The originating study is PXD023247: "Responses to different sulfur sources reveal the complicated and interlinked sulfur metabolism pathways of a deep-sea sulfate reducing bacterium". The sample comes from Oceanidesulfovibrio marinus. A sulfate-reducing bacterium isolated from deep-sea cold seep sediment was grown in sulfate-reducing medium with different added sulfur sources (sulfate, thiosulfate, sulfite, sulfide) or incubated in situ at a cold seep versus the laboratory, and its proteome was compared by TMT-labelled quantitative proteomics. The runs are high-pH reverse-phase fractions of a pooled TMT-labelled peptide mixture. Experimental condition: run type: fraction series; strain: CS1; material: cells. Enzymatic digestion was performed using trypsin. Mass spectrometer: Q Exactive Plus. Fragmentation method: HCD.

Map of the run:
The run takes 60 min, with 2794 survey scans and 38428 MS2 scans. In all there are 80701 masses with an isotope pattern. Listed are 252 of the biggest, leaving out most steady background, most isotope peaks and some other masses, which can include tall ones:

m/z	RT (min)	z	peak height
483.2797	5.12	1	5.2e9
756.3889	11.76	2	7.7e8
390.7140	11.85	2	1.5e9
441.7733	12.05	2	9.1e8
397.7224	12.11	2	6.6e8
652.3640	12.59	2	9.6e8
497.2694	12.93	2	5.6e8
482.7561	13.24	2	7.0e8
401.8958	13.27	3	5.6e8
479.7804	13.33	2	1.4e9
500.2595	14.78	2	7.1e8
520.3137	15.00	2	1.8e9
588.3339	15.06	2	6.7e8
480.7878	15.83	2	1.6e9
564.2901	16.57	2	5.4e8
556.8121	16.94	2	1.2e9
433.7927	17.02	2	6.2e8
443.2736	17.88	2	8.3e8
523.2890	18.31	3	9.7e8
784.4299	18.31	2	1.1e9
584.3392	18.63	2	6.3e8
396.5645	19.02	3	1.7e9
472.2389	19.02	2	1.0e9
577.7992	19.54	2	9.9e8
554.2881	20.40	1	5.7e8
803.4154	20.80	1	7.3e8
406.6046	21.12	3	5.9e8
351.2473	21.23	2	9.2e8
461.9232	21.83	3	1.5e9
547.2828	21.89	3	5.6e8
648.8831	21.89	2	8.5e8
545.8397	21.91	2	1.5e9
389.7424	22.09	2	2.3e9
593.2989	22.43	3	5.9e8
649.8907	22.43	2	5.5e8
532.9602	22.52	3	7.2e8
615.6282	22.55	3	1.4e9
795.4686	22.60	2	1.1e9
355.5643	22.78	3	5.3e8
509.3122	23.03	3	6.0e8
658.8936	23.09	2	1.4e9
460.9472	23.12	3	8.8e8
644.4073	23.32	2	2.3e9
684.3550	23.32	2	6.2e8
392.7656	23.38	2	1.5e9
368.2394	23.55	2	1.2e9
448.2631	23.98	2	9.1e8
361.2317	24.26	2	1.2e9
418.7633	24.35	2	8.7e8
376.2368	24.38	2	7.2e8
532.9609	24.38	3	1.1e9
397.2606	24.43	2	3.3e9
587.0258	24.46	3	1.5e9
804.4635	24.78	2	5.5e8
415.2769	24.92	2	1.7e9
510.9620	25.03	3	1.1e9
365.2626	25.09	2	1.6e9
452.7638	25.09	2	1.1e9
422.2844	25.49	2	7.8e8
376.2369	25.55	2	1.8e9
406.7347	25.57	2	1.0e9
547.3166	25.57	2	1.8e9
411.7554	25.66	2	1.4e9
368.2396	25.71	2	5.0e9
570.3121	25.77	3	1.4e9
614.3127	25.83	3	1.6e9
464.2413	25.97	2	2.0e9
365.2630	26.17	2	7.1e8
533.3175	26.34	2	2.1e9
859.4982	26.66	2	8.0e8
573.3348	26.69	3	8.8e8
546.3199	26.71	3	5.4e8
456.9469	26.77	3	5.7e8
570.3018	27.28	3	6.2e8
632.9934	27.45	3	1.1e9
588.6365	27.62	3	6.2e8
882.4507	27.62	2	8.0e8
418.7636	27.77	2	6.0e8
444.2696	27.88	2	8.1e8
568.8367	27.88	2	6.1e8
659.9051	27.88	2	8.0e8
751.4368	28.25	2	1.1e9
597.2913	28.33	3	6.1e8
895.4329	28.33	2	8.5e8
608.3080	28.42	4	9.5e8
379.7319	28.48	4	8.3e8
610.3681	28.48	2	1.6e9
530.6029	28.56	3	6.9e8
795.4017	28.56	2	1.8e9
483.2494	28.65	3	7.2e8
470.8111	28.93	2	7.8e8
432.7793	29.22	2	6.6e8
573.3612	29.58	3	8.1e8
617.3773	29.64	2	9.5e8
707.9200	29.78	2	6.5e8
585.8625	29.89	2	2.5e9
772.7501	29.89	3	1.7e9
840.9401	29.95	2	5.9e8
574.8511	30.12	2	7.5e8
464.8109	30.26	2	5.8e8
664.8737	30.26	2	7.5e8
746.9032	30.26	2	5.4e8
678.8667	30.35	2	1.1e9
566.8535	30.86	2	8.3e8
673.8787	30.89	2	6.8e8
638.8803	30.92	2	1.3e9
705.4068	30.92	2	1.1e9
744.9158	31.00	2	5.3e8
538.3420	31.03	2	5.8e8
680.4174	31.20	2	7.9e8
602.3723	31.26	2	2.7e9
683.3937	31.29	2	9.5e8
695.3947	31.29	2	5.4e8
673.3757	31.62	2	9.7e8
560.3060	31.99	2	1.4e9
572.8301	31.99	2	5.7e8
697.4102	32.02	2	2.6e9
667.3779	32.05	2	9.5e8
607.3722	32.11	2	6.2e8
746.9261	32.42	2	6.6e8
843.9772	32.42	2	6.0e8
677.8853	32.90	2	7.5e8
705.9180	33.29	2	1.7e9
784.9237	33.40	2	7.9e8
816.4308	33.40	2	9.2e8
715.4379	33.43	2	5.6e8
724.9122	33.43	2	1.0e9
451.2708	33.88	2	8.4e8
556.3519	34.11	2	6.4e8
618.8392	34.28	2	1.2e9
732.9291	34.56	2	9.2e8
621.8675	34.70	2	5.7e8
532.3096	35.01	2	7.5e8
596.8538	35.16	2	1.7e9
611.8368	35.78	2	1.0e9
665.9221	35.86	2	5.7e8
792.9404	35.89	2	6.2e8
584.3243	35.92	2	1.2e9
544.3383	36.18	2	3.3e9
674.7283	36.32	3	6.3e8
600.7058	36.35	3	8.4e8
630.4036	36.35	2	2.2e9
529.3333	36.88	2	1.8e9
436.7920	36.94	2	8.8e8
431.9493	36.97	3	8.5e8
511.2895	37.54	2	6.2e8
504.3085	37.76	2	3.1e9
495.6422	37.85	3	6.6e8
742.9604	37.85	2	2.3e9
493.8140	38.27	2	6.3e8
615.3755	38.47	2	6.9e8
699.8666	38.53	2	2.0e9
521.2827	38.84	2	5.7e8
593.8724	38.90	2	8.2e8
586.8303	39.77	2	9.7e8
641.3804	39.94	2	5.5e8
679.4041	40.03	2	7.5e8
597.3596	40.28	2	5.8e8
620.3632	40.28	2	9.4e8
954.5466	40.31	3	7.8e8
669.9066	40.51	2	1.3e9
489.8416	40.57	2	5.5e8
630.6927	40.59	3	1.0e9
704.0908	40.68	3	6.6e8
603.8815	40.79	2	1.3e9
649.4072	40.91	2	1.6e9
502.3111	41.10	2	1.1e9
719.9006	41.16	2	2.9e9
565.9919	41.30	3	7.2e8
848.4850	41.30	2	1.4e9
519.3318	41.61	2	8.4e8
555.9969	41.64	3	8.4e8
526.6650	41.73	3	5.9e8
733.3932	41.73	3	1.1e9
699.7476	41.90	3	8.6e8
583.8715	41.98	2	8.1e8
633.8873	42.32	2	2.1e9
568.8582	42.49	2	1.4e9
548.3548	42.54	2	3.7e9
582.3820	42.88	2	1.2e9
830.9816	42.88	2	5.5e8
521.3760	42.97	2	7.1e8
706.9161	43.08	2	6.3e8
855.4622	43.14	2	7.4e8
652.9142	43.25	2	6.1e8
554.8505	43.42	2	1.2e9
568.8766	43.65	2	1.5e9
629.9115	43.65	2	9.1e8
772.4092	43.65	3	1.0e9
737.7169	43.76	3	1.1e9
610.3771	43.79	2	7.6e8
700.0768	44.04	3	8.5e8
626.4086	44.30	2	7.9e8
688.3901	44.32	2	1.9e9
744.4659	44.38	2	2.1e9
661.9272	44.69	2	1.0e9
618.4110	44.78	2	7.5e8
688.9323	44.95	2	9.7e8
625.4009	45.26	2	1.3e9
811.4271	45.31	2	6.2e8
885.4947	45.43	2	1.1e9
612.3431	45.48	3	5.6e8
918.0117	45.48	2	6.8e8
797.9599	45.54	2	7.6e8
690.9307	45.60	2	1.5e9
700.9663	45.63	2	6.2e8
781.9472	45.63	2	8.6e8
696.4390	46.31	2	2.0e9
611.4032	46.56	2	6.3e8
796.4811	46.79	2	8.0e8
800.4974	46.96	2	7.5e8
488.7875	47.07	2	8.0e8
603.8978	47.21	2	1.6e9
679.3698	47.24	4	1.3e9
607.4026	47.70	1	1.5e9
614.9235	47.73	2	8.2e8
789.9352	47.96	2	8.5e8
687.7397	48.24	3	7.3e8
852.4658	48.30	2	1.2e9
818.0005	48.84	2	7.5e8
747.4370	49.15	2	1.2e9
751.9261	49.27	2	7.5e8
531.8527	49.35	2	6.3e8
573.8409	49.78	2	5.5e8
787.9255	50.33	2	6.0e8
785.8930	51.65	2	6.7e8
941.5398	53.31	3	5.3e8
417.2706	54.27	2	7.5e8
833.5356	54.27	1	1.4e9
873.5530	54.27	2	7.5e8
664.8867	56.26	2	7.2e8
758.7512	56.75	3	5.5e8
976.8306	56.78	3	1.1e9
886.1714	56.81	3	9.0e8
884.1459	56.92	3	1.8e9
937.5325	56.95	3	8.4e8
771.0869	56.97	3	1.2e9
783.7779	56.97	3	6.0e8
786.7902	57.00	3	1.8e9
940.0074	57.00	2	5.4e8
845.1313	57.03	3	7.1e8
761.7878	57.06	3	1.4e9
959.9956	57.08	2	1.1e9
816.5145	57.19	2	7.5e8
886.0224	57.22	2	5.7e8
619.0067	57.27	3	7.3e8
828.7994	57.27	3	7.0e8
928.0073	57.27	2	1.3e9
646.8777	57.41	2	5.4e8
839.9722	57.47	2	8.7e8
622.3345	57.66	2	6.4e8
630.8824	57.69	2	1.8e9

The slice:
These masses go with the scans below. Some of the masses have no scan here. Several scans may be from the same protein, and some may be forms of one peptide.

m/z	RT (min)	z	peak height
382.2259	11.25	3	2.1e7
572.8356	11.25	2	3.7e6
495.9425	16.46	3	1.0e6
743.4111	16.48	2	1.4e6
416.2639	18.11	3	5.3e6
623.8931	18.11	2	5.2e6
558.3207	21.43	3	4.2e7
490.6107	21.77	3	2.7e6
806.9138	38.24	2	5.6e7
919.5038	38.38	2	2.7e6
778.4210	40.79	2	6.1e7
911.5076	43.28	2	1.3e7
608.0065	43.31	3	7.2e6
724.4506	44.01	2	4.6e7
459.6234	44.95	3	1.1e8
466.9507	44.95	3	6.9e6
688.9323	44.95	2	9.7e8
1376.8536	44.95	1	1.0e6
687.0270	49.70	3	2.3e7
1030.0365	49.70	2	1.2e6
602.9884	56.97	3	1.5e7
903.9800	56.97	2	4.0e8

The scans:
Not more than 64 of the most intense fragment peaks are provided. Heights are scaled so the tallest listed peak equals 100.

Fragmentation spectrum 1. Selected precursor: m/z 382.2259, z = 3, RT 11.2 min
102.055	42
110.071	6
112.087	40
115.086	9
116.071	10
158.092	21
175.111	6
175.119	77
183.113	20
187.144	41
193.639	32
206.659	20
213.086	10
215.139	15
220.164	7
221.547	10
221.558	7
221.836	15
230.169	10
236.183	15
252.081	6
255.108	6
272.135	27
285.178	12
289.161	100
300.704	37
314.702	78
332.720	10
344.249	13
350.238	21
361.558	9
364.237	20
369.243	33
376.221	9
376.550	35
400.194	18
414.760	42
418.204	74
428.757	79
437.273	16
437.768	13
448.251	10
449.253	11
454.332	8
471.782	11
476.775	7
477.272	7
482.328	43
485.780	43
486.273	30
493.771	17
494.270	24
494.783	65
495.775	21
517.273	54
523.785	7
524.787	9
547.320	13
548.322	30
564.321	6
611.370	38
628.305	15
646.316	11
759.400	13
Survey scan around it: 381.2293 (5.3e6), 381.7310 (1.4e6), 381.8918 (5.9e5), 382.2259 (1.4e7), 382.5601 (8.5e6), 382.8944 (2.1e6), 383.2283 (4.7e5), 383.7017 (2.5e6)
Proposed sequence: [TMT6plex]-RLEVENR
Confidence: 0.99
Other possibilities: none close
Peaks accounted for: 102.055 (imm E); 112.087 (imm R-NH3); 158.092 (y1-NH3); 175.119 (y1); 193.639 (b1(2+)); 230.169 (tag ion); 272.135 (y2-NH3); 289.161 (y2); 314.702 (b3(2+)); 364.237 (b4(2+)); 376.221 (prec-H2O(3+)); 376.550 (prec-NH3(3+)); 400.194 (y3-H2O); 418.204 (y3); 428.757 (b5(2+)); 476.775 (b6-H2O(2+)); 477.272 (b6-H2O(2+) iso1); 482.328 (b2-NH3); 485.780 (b6(2+)); 517.273 (y4); 611.370 (b3-NH3); 628.305 (y5-H2O); 646.316 (y5); 759.400 (y6)

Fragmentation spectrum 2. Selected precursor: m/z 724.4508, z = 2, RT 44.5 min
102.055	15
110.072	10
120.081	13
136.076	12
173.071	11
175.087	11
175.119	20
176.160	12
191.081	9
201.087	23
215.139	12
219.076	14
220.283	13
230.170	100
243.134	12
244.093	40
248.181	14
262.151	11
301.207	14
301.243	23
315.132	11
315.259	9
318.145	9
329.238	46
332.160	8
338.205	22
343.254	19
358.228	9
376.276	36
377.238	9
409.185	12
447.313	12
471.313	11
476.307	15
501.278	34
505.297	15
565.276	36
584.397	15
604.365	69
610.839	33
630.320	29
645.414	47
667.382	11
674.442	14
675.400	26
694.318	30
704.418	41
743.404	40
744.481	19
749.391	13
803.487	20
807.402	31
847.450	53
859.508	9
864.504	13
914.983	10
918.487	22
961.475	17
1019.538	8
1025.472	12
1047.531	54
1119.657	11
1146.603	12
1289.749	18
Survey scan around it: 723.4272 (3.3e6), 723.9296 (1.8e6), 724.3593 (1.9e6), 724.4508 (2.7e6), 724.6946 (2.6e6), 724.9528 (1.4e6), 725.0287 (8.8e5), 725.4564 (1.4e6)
Proposed sequence: [TMT6plex]-VFIDVPTK[TMT6plex]A
Confidence: 0.99
Other possibilities: none close
Peaks accounted for: 120.081 (imm F); 230.170 (tag ion); 301.243 (a1); 329.238 (b1); 447.313 (y2); 476.307 (b2); 645.414 (y4); 704.418 (b4); 744.481 (y5); 803.487 (b5); 859.508 (y6); 1119.657 (y8)

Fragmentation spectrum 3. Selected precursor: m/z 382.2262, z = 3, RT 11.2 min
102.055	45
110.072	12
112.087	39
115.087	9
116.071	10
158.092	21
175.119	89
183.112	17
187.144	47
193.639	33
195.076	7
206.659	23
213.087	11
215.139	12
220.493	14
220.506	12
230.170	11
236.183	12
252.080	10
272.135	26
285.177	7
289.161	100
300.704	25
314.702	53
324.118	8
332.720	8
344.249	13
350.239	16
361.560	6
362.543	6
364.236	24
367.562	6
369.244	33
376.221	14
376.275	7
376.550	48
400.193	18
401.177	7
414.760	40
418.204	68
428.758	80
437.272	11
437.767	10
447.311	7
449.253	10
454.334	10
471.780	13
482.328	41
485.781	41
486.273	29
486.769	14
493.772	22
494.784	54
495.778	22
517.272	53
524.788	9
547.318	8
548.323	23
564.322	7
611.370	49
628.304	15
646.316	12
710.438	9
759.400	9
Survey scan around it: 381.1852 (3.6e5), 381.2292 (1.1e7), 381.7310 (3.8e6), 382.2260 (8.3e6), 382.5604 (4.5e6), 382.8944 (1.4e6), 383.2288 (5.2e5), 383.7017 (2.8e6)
Same precursor as scan 1 and at about the same time. Recurring here: that scan's b5(2+), b6(2+), y1, y2, y3, y4, y5 and y6.
Proposed sequence: [TMT6plex]-RLEVENR
Confidence: 0.99
Other possibilities: none close
Peaks accounted for: 102.055 (imm E); 112.087 (imm R-NH3); 158.092 (y1-NH3); 175.119 (y1); 193.639 (b1(2+)); 230.170 (tag ion); 272.135 (y2-NH3); 289.161 (y2); 314.702 (b3(2+)); 364.236 (b4(2+)); 376.221 (prec-H2O(3+)); 376.550 (prec-NH3(3+)); 400.193 (y3-H2O); 401.177 (y3-NH3); 418.204 (y3); 428.758 (b5(2+)); 482.328 (b2-NH3); 485.781 (b6(2+)); 517.272 (y4); 611.370 (b3-NH3); 628.304 (y5-H2O); 646.316 (y5); 710.438 (b4-NH3); 759.400 (y6)

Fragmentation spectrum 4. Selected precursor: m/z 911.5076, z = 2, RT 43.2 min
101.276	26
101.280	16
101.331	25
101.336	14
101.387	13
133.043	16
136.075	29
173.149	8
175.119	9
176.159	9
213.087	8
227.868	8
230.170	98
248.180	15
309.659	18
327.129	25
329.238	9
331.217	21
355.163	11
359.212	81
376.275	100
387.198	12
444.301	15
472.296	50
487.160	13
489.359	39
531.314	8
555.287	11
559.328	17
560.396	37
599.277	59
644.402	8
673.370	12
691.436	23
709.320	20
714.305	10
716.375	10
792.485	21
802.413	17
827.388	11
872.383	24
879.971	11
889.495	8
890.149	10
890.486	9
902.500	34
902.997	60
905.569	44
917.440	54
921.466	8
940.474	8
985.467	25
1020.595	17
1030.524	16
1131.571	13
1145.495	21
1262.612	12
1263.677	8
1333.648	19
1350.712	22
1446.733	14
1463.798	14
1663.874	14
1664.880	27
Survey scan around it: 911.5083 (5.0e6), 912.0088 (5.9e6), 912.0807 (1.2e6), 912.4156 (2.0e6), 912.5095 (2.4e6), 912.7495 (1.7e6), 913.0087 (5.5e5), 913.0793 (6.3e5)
Proposed sequence: [TMT6plex]-EISNEDLTMALK[TMT6plex]
Confidence: 0.99
Other possibilities: none close
Peaks accounted for: 230.170 (tag ion); 331.217 (a1); 359.212 (b1); 376.275 (y1); 444.301 (a2); 472.296 (b2); 489.359 (y2); 559.328 (b3); 560.396 (y3); 673.370 (b4); 691.436 (y4); 792.485 (y5); 802.413 (b5); 902.500 (prec-H2O(2+)); 902.997 (prec-NH3(2+)); 905.569 (y6); 917.440 (b6); 1020.595 (y7); 1030.524 (b7); 1131.571 (b8); 1262.612 (b9); 1263.677 (y9); 1333.648 (b10); 1350.712 (y10); 1446.733 (b11); 1463.798 (y11)

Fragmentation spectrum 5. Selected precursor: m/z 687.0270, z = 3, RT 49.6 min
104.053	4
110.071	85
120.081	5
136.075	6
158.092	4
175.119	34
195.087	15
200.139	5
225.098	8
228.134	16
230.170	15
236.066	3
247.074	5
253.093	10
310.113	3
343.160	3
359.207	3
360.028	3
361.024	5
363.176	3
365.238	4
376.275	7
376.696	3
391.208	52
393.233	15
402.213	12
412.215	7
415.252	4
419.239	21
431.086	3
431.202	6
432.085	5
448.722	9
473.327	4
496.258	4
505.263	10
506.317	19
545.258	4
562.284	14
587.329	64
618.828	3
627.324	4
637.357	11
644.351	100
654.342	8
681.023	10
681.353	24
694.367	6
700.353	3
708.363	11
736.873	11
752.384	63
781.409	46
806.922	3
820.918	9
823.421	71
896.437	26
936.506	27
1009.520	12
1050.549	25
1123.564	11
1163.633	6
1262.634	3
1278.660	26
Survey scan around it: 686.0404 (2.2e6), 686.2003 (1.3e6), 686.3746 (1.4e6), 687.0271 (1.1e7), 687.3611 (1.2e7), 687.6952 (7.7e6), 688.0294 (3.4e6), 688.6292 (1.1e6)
Proposed sequence: [TMT6plex]-YIMDALNLDHGPAPFR
Confidence: 0.99
Other possibilities: none close
Peaks accounted for: 104.053 (imm M); 110.071 (imm H); 120.081 (imm F); 136.075 (imm Y); 158.092 (y1-NH3); 175.119 (y1); 195.087 (int HG); 200.139 (int LN-CO); 225.098 (int DH-CO); 228.134 (int LN); 230.170 (tag ion); 247.074 (int MD); 253.093 (int DH); 310.113 (int DHG); 343.160 (int NLD); 363.176 (int HGPA); 365.238 (a1); 391.208 (y7(2+)); 393.233 (b1); 402.213 (y3-NH3); 419.239 (y3); 448.722 (y8(2+)); 496.258 (y9-H2O(2+)); 505.263 (y9(2+)); 506.317 (b2); 562.284 (y10(2+)); 587.329 (y5); 618.828 (y11(2+)); 627.324 (y6-NH3); 637.357 (b3); 644.351 (y6); 654.342 (y12(2+)); 681.023 (prec-H2O(3+)); 681.353 (prec-NH3(3+)); 708.363 (b10(2+)); 736.873 (b11(2+)); 752.384 (b4); 781.409 (y7); 820.918 (b13(2+)); 823.421 (b5); 896.437 (y8); 936.506 (b6); 1009.520 (y9); 1050.549 (b7); 1123.564 (y10); 1163.633 (b8); 1278.660 (b9)

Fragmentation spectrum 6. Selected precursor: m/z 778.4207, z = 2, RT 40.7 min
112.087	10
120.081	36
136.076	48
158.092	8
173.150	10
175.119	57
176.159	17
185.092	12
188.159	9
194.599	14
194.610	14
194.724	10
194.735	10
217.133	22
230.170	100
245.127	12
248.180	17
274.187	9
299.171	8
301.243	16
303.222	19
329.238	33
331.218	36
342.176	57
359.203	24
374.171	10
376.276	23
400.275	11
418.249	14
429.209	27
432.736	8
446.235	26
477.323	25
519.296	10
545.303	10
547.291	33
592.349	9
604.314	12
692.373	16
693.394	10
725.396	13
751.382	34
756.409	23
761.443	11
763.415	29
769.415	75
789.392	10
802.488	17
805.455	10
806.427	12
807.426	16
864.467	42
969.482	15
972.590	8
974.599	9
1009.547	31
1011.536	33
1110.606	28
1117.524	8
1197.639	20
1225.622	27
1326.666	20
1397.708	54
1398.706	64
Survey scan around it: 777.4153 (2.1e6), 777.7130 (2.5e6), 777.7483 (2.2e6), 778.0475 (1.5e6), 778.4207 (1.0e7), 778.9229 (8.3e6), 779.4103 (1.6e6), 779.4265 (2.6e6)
Proposed sequence: [TMT6plex]-TSEGFIFVSPSR
Confidence: 0.99
Other possibilities: none close
Peaks accounted for: 112.087 (imm R-NH3); 120.081 (imm F); 158.092 (y1-NH3); 175.119 (y1); 185.092 (int SP); 230.170 (tag ion); 245.127 (y2-NH3); 303.222 (a1); 331.218 (b1); 342.176 (y3-NH3); 359.203 (y3); 418.249 (b2); 429.209 (y4-NH3); 446.235 (y4); 519.296 (a3); 545.303 (y5); 547.291 (b3); 604.314 (b4); 692.373 (y6); 751.382 (b5); 769.415 (prec-H2O(2+)); 805.455 (y7); 864.467 (b6); 1009.547 (y9); 1011.536 (b7); 1110.606 (b8); 1197.639 (b9); 1225.622 (y11)
Further peaks fit a co-eluting peptide: [TMT6plex]-VGFESGYM[Oxidation]PFEM[Oxidation]TDTK[TMT6plex], charge 3, m/z 777.04; its peaks: 376.276 (y1); 477.323 (y2); 592.349 (y3); 693.394 (y4); 806.427 (b6); 969.482 (b7)

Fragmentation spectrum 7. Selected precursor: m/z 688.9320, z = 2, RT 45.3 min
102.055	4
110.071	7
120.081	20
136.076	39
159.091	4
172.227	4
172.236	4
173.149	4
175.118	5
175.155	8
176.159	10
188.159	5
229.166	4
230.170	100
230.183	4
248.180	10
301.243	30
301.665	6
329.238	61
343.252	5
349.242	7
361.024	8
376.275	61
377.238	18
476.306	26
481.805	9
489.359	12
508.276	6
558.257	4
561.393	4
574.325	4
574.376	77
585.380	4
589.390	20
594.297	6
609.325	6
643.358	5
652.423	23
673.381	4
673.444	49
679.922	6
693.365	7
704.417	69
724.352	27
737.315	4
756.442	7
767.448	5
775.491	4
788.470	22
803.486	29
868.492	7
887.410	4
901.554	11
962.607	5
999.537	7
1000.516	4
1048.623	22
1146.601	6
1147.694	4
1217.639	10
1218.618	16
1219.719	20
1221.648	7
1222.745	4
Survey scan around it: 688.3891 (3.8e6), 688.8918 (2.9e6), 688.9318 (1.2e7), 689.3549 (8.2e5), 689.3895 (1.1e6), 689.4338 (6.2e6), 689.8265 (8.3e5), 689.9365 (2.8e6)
Against scan 2, this peptide measures about 71.04 Da lighter. Shared peaks include scan 2's b1, b2, b4 and b5. Moved by the same mass: scan 2's y2 to 376.275 (y1 here), y4 to 574.376 (y3 here), y5 to 673.444 (y4 here), y6 to 788.470 (y5 here), y8 to 1048.623 (y7 here).
Proposed sequence: [TMT6plex]-VFIDVPTK[TMT6plex]
Confidence: 0.99
Other possibilities: none close
Peaks accounted for: 120.081 (imm F); 230.170 (tag ion); 301.243 (a1); 329.238 (b1); 376.275 (y1); 476.306 (b2); 561.393 (a3); 574.376 (y3); 589.390 (b3); 673.444 (y4); 679.922 (prec-H2O(2+)); 704.417 (b4); 775.491 (a5); 788.470 (y5); 803.486 (b5); 901.554 (y6); 1048.623 (y7)
Further peaks fit a co-eluting peptide: [TMT6plex]-FMTDYLK[TMT6plex], charge 2, m/z 688.39; its peaks: 489.359 (y2); 508.276 (b2); 609.325 (b3); 652.423 (y3); 724.352 (b4); 767.448 (y4); 868.492 (y5); 887.410 (b5); 999.537 (y6)

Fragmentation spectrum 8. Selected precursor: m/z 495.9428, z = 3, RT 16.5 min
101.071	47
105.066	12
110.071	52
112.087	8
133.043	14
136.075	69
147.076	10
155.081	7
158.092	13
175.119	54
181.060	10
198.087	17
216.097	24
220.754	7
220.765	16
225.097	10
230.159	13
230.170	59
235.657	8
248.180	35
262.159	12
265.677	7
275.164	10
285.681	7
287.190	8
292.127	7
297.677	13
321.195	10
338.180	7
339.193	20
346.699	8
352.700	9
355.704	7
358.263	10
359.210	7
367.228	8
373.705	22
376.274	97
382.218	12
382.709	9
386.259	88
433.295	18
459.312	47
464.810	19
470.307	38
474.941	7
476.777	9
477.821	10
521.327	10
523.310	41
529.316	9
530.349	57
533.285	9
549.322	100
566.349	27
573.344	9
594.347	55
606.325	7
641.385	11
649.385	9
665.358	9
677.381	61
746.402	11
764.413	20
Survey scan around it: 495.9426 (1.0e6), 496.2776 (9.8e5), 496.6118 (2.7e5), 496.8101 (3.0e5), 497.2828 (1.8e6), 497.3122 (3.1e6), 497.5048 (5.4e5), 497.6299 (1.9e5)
Proposed sequence: [TMT6plex]-GVYQSQAM[Oxidation]K[TMT6plex]
Confidence: 0.99
Other possibilities: none close
Peaks accounted for: 101.071 (imm Q); 136.075 (imm Y); 198.087 (int QS-H2O); 216.097 (int QS); 230.159 (y2-CH4SO(2+)); 230.170 (tag ion); 262.159 (y2(2+)); 265.677 (y3-CH4SO(2+)); 287.190 (b1); 292.127 (int YQ); 297.677 (y3(2+)); 358.263 (a2); 376.274 (y1); 386.259 (b2); 459.312 (y2-CH4SO); 521.327 (a3); 523.310 (y2); 530.349 (y3-CH4SO); 549.322 (b3); 594.347 (y3); 649.385 (a4); 677.381 (b4); 746.402 (b5-H2O); 764.413 (b5)

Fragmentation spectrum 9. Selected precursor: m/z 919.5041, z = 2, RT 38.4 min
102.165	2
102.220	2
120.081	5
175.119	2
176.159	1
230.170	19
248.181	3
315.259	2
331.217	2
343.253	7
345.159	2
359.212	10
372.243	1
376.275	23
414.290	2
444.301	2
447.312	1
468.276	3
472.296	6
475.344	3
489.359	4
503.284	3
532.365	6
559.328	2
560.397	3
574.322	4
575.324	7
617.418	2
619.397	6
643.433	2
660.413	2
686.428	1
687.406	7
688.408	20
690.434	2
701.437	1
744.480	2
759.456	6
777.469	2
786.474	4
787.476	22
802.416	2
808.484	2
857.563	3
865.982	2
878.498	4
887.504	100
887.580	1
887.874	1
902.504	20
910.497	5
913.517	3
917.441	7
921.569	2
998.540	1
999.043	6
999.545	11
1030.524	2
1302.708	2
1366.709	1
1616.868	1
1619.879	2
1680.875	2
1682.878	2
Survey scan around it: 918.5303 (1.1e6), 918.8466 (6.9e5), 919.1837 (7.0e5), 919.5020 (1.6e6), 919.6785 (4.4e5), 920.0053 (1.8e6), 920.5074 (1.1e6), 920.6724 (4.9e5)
Relative to scan 4, this peptide measures about 15.99 Da heavier. The peaks in common include that scan's b2, b3, b5, b6, b7, y1, y2 and y3. Moved by the same mass: that scan's y5 to 808.484, y6 to 921.569, y10 to 1366.709.
Proposed sequence: [TMT6plex]-EISNEDLTM[Oxidation]ALK[TMT6plex]
Confidence: 0.99
Other possibilities: none close
Peaks accounted for: 230.170 (tag ion); 331.217 (a1); 359.212 (b1); 376.275 (y1); 444.301 (a2); 472.296 (b2); 489.359 (y2); 559.328 (b3); 560.397 (y3); 643.433 (y4-CH4SO); 744.480 (y5-CH4SO); 802.416 (b5); 808.484 (y5); 857.563 (y6-CH4SO); 887.504 (prec-CH4SO(2+)); 910.497 (prec-H2O(2+)); 917.441 (b6); 921.569 (y6); 1030.524 (b7); 1302.708 (y10-CH4SO); 1366.709 (y10)

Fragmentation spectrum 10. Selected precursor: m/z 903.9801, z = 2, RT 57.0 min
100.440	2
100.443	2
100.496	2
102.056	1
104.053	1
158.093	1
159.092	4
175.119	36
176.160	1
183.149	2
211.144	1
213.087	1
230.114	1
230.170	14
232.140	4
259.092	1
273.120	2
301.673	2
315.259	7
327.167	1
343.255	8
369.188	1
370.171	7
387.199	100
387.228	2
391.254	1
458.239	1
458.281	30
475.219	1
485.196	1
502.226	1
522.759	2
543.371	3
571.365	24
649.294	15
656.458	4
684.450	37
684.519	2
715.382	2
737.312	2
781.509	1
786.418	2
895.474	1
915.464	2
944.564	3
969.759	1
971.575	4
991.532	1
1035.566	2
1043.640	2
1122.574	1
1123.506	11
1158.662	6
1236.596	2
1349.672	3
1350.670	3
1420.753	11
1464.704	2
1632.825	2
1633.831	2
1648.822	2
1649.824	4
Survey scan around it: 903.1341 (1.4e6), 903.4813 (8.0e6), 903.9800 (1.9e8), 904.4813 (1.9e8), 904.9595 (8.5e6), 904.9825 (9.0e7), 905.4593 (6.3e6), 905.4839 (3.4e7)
Proposed sequence: [TMT6plex]-IDLLPYVDFDPDR
Confidence: 0.99
Other possibilities: none close
Peaks accounted for: 158.093 (y1-NH3); 175.119 (y1); 183.149 (int LP-CO); 211.144 (int LP); 213.087 (int DP); 230.170 (tag ion); 273.120 (y2-NH3); 315.259 (a1); 343.255 (b1); 369.188 (y3-H2O); 370.171 (y3-NH3); 387.199 (y3); 458.281 (b2); 475.219 (int PYVD); 485.196 (y4-NH3); 502.226 (y4); 543.371 (a3); 571.365 (b3); 649.294 (y5); 656.458 (a4); 684.450 (b4); 737.312 (int PYVDFD); 781.509 (b5); 944.564 (b6); 1043.640 (b7); 1123.506 (y9); 1158.662 (b8); 1236.596 (y10); 1349.672 (y11); 1350.670 (y11 iso1); 1420.753 (b10); 1464.704 (y12); 1632.825 (b12); 1633.831 (b12 iso1)

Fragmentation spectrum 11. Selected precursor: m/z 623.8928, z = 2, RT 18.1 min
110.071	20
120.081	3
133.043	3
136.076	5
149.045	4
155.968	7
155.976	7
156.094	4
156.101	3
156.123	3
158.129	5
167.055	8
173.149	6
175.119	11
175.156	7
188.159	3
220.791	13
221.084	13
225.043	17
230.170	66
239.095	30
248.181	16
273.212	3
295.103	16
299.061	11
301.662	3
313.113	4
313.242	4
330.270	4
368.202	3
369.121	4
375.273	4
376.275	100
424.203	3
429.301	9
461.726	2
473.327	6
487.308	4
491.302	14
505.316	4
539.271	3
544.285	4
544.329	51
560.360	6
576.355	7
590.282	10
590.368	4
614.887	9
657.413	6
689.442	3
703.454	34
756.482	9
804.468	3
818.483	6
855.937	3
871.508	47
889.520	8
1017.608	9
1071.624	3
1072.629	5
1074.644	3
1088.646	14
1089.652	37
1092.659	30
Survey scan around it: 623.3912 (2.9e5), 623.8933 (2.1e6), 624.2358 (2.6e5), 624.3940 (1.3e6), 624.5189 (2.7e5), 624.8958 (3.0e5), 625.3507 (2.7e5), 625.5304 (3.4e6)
Proposed sequence: K[TMT6plex]ADLVDK[TMT6plex]
Confidence: 0.50
Other possibilities: [TMT6plex]-KADLVDK[TMT6plex], 0.40
Positional isomers that this scan does not fully resolve.
Fragments explained for the leading candidate: 230.170 (tag ion); 330.270 (a1); 376.275 (y1); 429.301 (b2); 491.302 (y2); 544.329 (b3); 590.368 (y3); 614.887 (prec-H2O(2+)); 657.413 (b4); 703.454 (y4); 756.482 (b5); 818.483 (y5); 871.508 (b6); 889.520 (y6)

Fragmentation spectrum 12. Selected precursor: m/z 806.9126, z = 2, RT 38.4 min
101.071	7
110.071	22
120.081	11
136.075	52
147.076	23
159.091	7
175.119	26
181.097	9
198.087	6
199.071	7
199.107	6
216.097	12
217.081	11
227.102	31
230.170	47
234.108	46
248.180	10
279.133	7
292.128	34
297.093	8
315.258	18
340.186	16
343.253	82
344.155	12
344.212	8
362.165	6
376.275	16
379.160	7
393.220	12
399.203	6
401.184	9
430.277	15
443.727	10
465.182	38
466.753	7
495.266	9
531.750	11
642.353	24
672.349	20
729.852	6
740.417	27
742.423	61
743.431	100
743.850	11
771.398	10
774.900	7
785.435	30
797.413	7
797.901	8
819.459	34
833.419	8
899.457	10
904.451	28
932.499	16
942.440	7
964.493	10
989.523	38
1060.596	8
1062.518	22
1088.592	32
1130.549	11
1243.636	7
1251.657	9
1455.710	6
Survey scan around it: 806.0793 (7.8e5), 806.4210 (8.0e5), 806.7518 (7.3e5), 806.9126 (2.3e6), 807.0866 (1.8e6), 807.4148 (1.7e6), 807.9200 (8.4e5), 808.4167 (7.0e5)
Proposed sequence: [TMT6plex]-GEQQLFGVYQSQ
Confidence: 0.99
Other possibilities: none close
Peaks accounted for: 101.071 (imm Q); 120.081 (imm F); 136.075 (imm Y); 147.076 (y1); 216.097 (y2-H2O); 217.081 (y2-NH3); 230.170 (tag ion); 234.108 (y2); 344.155 (y3-H2O); 362.165 (y3); 379.160 (int YQS); 672.349 (b4); 785.435 (b5); 797.901 (prec-H2O(2+)); 932.499 (b6); 989.523 (b7); 1060.596 (a8); 1088.592 (b8); 1251.657 (b9)

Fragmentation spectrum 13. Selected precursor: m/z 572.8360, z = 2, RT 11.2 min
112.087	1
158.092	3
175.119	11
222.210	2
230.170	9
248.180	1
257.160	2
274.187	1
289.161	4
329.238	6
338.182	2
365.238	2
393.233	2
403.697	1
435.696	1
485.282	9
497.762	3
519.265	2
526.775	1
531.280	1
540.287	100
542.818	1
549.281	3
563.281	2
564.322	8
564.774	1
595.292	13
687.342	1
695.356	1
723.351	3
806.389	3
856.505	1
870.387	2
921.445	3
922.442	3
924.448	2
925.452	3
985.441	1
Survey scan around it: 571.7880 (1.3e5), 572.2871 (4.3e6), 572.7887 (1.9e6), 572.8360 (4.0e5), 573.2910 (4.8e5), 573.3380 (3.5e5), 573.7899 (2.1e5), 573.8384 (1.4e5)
Proposed sequence: [TMT6plex]-RLEVENR
Confidence: 0.85
Other possibilities: something unlisted, 0.15
Peaks accounted for: 112.087 (imm R-NH3); 158.092 (y1-NH3); 175.119 (y1); 230.170 (tag ion); 289.161 (y2); 564.322 (prec-NH3(2+)); 856.505 (b5)
Further peaks fit a co-eluting peptide: [TMT6plex]-YSDQM[Oxidation]VR, charge 2, m/z 572.29; its peaks: 274.187 (y2); 549.281 (y4); 595.292 (b3); 723.351 (b4); 870.387 (b5)

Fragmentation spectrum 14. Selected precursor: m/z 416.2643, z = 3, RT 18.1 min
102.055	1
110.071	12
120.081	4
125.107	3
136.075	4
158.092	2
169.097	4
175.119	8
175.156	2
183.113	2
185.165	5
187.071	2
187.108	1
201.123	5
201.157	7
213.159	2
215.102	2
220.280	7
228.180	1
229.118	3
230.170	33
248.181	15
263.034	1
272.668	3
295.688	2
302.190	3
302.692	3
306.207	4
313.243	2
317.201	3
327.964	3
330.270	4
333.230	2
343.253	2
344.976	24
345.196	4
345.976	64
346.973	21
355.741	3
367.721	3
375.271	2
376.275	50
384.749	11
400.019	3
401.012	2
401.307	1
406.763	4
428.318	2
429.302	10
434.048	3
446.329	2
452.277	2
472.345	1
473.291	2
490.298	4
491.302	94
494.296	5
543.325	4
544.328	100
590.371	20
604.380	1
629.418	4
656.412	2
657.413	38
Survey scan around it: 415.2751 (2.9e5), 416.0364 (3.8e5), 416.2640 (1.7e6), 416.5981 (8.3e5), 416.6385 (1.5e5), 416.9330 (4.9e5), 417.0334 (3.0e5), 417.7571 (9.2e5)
Proposed sequence: K[TMT6plex]ADLVDK[TMT6plex]
Confidence: 0.55
Other possibilities: something unlisted, 0.45
Peaks accounted for: 185.165 (int LV-CO); 187.071 (int AD); 187.108 (int VD-CO); 201.123 (int DL-CO); 213.159 (int LV); 215.102 (int VD); 229.118 (int DL); 230.170 (tag ion); 272.668 (b3(2+)); 295.688 (y3(2+)); 330.270 (a1); 376.275 (y1); 401.307 (a2); 429.302 (b2); 473.291 (y2-H2O); 491.302 (y2); 544.328 (b3); 590.371 (y3); 629.418 (a4); 657.413 (b4)

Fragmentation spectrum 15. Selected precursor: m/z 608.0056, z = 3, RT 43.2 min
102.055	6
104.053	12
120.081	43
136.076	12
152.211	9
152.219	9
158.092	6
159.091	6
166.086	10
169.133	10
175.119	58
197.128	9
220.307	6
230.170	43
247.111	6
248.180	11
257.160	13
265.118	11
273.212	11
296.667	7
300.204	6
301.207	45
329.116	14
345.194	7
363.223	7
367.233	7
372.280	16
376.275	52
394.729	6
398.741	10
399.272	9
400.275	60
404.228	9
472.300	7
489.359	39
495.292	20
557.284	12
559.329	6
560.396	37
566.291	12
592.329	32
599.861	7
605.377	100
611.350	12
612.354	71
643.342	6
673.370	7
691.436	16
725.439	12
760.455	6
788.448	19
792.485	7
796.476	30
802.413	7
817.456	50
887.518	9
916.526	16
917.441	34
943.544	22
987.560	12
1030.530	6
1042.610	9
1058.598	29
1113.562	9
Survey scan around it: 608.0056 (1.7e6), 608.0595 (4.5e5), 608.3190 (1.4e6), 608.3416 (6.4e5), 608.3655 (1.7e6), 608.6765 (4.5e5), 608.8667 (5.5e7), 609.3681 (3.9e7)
The same neutral mass as scan 4, at another charge and at about the same time. The peaks in common include that scan's b5, b6, b7, y1, y2, y3, y4 and y5.
Proposed sequence: [TMT6plex]-EISNEDLTMALK[TMT6plex]
Confidence: 0.99
Other possibilities: none close
Peaks accounted for: 102.055 (imm E); 104.053 (imm M); 230.170 (tag ion); 376.275 (y1); 472.300 (b2); 489.359 (y2); 559.329 (b3); 560.396 (y3); 673.370 (b4); 691.436 (y4); 792.485 (y5); 802.413 (b5); 917.441 (b6); 1030.530 (b7); 1113.562 (b8-H2O)
Further peaks fit a co-eluting peptide: [TMT6plex]-AVPDLAFVR, charge 2, m/z 608.87; its peaks: 175.119 (y1); 400.275 (b2); 605.377 (y5); 612.354 (b4); 725.439 (b5); 796.476 (b6); 817.456 (y7); 916.526 (y8); 943.544 (b7); 1042.610 (b8)

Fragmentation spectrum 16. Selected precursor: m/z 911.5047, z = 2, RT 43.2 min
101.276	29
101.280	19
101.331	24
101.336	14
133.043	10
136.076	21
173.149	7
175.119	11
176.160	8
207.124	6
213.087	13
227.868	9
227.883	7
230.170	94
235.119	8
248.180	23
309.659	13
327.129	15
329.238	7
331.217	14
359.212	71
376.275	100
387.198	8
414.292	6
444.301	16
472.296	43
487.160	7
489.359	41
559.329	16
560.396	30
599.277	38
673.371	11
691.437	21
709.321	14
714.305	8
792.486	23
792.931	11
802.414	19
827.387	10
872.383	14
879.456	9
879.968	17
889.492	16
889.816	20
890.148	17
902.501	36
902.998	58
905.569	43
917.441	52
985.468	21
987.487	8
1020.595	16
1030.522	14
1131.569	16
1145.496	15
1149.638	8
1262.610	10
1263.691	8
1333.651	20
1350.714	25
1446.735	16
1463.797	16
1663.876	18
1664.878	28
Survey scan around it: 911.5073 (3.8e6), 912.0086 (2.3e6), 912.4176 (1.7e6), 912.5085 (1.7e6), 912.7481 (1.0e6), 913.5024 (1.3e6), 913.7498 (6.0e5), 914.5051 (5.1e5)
The same neutral mass as scan 15, at another charge and at about the same time. The peaks in common include that scan's b5, b6, b7, y1, y2, y3, y4 and y5.
Proposed sequence: [TMT6plex]-EISNEDLTMALK[TMT6plex]
Confidence: 0.99
Other possibilities: none close
Peaks accounted for: 230.170 (tag ion); 331.217 (a1); 359.212 (b1); 376.275 (y1); 444.301 (a2); 472.296 (b2); 489.359 (y2); 559.329 (b3); 560.396 (y3); 673.371 (b4); 691.437 (y4); 792.486 (y5); 802.414 (b5); 902.501 (prec-H2O(2+)); 902.998 (prec-NH3(2+)); 905.569 (y6); 917.441 (b6); 1020.595 (y7); 1030.522 (b7); 1131.569 (b8); 1149.638 (y8); 1262.610 (b9); 1263.691 (y9); 1333.651 (b10); 1350.714 (y10); 1446.735 (b11); 1463.797 (y11)

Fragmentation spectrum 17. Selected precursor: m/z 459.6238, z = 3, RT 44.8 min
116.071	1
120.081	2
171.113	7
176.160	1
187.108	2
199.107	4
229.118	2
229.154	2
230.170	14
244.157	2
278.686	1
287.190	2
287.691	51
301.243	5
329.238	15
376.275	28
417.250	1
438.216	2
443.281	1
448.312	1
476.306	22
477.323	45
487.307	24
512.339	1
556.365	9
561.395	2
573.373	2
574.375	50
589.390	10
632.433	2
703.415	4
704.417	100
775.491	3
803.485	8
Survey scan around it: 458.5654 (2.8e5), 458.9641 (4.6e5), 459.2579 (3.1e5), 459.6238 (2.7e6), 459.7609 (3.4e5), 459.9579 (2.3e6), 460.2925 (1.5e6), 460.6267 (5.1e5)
Same neutral mass as scan 7, at another charge and at about the same time. The peaks in common include scan 7's b1, b2, b3, b4, b5, y1 and y3.
Proposed sequence: [TMT6plex]-VFIDVPTK[TMT6plex]
Confidence: 0.99
Other possibilities: none close
Peaks accounted for: 120.081 (imm F); 171.113 (int PT-CO); 199.107 (int PT); 229.118 (int ID); 230.170 (tag ion); 278.686 (y3-H2O(2+)); 287.691 (y3(2+)); 301.243 (a1); 329.238 (b1); 376.275 (y1); 448.312 (a2); 476.306 (b2); 477.323 (y2); 556.365 (y3-H2O); 561.395 (a3); 574.375 (y3); 589.390 (b3); 704.417 (b4); 775.491 (a5); 803.485 (b5)

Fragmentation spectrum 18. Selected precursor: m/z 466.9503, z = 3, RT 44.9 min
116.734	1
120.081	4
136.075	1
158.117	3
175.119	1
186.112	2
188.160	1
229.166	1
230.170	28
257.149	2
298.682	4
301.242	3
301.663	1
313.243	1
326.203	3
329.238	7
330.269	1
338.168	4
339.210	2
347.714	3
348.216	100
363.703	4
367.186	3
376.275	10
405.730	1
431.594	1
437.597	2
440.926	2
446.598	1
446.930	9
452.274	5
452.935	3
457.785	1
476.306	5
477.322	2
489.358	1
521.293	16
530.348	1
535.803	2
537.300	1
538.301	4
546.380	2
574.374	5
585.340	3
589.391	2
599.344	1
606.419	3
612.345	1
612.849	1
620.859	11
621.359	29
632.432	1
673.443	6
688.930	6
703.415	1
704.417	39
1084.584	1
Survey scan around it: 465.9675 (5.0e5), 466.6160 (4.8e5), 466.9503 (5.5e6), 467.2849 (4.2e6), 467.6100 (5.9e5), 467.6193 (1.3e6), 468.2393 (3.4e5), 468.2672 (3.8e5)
Proposed sequence: [TMT6plex]-VFIDVPTK[TMT6plex] with a sodium ion in place of a proton (+21.982 Da) (unlocalised)
Confidence: 0.40
Other possibilities: something unlisted, 0.60
Peaks accounted for: 120.081 (imm F); 230.170 (tag ion); 301.242 (a1); 329.238 (b1); 376.275 (y1); 405.730 (y5(2+)); 476.306 (b2); 477.322 (y2); 535.803 (y7(2+)); 574.374 (y3); 589.391 (b3); 673.443 (y4)

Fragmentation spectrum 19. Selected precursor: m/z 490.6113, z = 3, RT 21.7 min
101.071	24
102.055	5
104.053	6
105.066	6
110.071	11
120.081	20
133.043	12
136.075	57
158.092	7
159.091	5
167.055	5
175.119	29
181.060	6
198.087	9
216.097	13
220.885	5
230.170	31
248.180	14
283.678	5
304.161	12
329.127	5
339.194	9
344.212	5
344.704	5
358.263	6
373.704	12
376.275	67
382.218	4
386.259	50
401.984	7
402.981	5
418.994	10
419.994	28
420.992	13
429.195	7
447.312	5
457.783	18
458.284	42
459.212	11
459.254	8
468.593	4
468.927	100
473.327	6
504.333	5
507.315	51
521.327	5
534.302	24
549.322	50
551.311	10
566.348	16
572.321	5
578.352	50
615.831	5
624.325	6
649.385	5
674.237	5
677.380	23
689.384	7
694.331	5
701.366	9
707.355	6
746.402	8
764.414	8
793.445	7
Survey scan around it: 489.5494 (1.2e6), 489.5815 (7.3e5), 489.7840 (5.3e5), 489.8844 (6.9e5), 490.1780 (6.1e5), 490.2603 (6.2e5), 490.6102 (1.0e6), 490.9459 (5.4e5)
Compared with scan 8, the neutral mass is about 15.99 Da lighter. The peaks in common include scan 8's b2, b3, b4, b5 and y1. Moved by the same mass: that scan's y2 to 507.315, y3 to 578.352.
Proposed sequence: [TMT6plex]-GVYQSQAMK[TMT6plex]
Confidence: 0.99
Other possibilities: none close
Peaks accounted for: 101.071 (imm Q); 104.053 (imm M); 136.075 (imm Y); 230.170 (tag ion); 358.263 (a2); 376.275 (y1); 386.259 (b2); 507.315 (y2); 521.327 (a3); 549.322 (b3); 578.352 (y3); 649.385 (a4); 677.380 (b4); 689.384 (y4-NH3); 746.402 (b5-H2O); 764.414 (b5); 793.445 (y5)

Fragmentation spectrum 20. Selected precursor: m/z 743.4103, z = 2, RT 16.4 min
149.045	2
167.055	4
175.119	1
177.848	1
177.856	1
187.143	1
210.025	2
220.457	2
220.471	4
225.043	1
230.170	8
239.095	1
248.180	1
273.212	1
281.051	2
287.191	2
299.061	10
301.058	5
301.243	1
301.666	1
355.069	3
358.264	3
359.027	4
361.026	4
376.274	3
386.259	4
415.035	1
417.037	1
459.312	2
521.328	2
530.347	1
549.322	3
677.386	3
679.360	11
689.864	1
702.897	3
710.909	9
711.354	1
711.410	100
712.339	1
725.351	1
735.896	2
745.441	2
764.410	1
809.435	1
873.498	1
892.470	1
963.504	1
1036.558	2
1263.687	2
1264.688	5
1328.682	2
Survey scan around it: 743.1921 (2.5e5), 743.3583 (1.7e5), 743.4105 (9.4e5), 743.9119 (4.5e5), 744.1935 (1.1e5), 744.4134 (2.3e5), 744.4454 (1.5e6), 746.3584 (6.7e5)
Same neutral mass as scan 8, at another charge and at about the same time. The peaks in common include scan 8's b1, b2, b3, b4, b5 and y1.
Proposed sequence: [TMT6plex]-GVYQSQAM[Oxidation]K[TMT6plex]
Confidence: 0.90
Other possibilities: none close
Peaks accounted for: 230.170 (tag ion); 287.191 (b1); 358.264 (a2); 376.274 (y1); 386.259 (b2); 459.312 (y2-CH4SO); 521.328 (a3); 530.347 (y3-CH4SO); 549.322 (b3); 677.386 (b4); 711.410 (prec-CH4SO(2+)); 745.441 (y5-CH4SO); 764.410 (b5); 809.435 (y5); 873.498 (y6-CH4SO); 892.470 (b6); 963.504 (b7); 1036.558 (y7-CH4SO)

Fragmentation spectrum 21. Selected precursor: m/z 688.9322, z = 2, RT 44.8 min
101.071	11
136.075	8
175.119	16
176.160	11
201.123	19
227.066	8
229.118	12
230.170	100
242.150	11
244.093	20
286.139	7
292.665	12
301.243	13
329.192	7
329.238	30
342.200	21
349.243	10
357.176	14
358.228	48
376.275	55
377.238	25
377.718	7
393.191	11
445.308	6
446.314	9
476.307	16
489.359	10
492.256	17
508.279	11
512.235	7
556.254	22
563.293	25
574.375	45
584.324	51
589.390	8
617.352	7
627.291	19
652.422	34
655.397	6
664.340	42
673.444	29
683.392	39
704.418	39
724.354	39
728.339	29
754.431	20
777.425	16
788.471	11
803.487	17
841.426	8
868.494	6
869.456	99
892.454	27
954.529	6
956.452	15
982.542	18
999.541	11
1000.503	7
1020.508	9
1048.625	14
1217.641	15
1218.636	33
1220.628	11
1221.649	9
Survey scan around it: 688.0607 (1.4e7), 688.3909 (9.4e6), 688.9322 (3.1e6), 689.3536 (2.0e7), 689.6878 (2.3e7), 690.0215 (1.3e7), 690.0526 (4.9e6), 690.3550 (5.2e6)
Same neutral mass as scan 17, in a different charge state and at about the same time. Shared peaks include scan 17's b1, b2, b3, b4, b5, y1 and y3.
Proposed sequence: [TMT6plex]-VFIDVPTK[TMT6plex]
Confidence: 0.99
Other possibilities: none close
Peaks accounted for: 230.170 (tag ion); 301.243 (a1); 329.238 (b1); 376.275 (y1); 476.307 (b2); 574.375 (y3); 589.390 (b3); 673.444 (y4); 704.418 (b4); 788.471 (y5); 803.487 (b5); 1048.625 (y7)
Further peaks fit a co-eluting peptide: [TMT6plex]-QPEVADLQDLTAYAM[Oxidation]R, charge 3, m/z 689.35; its peaks: 175.119 (y1); 393.191 (y3); 556.254 (y4); 584.324 (b3); 627.291 (y5); 683.392 (b4); 728.339 (y6); 754.431 (b5); 841.426 (y7); 869.456 (b6); 956.452 (y8); 982.542 (b7)

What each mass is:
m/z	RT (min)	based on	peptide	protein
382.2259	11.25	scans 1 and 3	[TMT6plex]-RLEVENR	fliG
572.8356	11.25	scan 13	[TMT6plex]-RLEVENR	fliG
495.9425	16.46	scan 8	[TMT6plex]-GVYQSQAM[Oxidation]K[TMT6plex]	Uncharacterized protein (A0ABX6NL32)
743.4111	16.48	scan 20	[TMT6plex]-GVYQSQAM[Oxidation]K[TMT6plex]	Uncharacterized protein (A0ABX6NL32)
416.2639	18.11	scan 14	K[TMT6plex]ADLVDK[TMT6plex] (uncertain)	Uncharacterized protein (A0ABX6NL32), if the peptide is right
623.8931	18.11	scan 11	K[TMT6plex]ADLVDK[TMT6plex] (site uncertain)	Uncharacterized protein (A0ABX6NL32)
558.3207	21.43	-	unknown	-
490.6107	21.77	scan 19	[TMT6plex]-GVYQSQAMK[TMT6plex]	Uncharacterized protein (A0ABX6NL32)
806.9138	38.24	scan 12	[TMT6plex]-GEQQLFGVYQSQ	Uncharacterized protein (A0ABX6NL32)
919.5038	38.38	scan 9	[TMT6plex]-EISNEDLTM[Oxidation]ALK[TMT6plex]	fliG
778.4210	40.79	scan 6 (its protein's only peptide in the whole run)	[TMT6plex]-TSEGFIFVSPSR	Bacterial Pleckstrin homology domain-containing protein (A0A6P1Z9W7) (rests on one peptide)
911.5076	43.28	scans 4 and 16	[TMT6plex]-EISNEDLTMALK[TMT6plex]	fliG
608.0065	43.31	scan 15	[TMT6plex]-EISNEDLTMALK[TMT6plex]	fliG
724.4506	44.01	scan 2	[TMT6plex]-VFIDVPTK[TMT6plex]A	Uncharacterized protein (A0ABX6NL32)
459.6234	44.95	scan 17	[TMT6plex]-VFIDVPTK[TMT6plex]	Uncharacterized protein (A0ABX6NL32)
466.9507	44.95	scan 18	[TMT6plex]-VFIDVPTK[TMT6plex] plus a sodium ion in place of a proton (+21.982 Da), site not determined (only a guess)	Uncharacterized protein (A0ABX6NL32), if the peptide is right
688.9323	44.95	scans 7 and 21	[TMT6plex]-VFIDVPTK[TMT6plex]	Uncharacterized protein (A0ABX6NL32)
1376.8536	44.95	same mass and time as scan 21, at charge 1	[TMT6plex]-VFIDVPTK[TMT6plex]	Uncharacterized protein (A0ABX6NL32)
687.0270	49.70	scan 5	[TMT6plex]-YIMDALNLDHGPAPFR	fliG
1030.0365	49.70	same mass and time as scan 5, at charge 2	[TMT6plex]-YIMDALNLDHGPAPFR	fliG
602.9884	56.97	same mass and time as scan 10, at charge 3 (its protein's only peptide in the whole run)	[TMT6plex]-IDLLPYVDFDPDR	hypB (rests on one peptide)
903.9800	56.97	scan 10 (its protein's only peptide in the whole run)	[TMT6plex]-IDLLPYVDFDPDR	hypB (rests on one peptide)

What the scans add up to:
- Scans 1, 3, 4, 5, 9, 13, 15 and 16: 3 peptides of Flagellar motor switch protein FliG (fliG, A0A6P1ZDN9). These scans cover residues 93-108, 254-265 and 315-321 of its 333 residues.
- Scans 2, 7, 8, 11, 12, 17, 19, 20 and 21: 5 peptides of Uncharacterized protein (E8L03_18210, A0ABX6NL32). These scans cover residues 13-27, 47-55 and 116-122 of its 144 residues. Scans 14 and 18 may belong here too.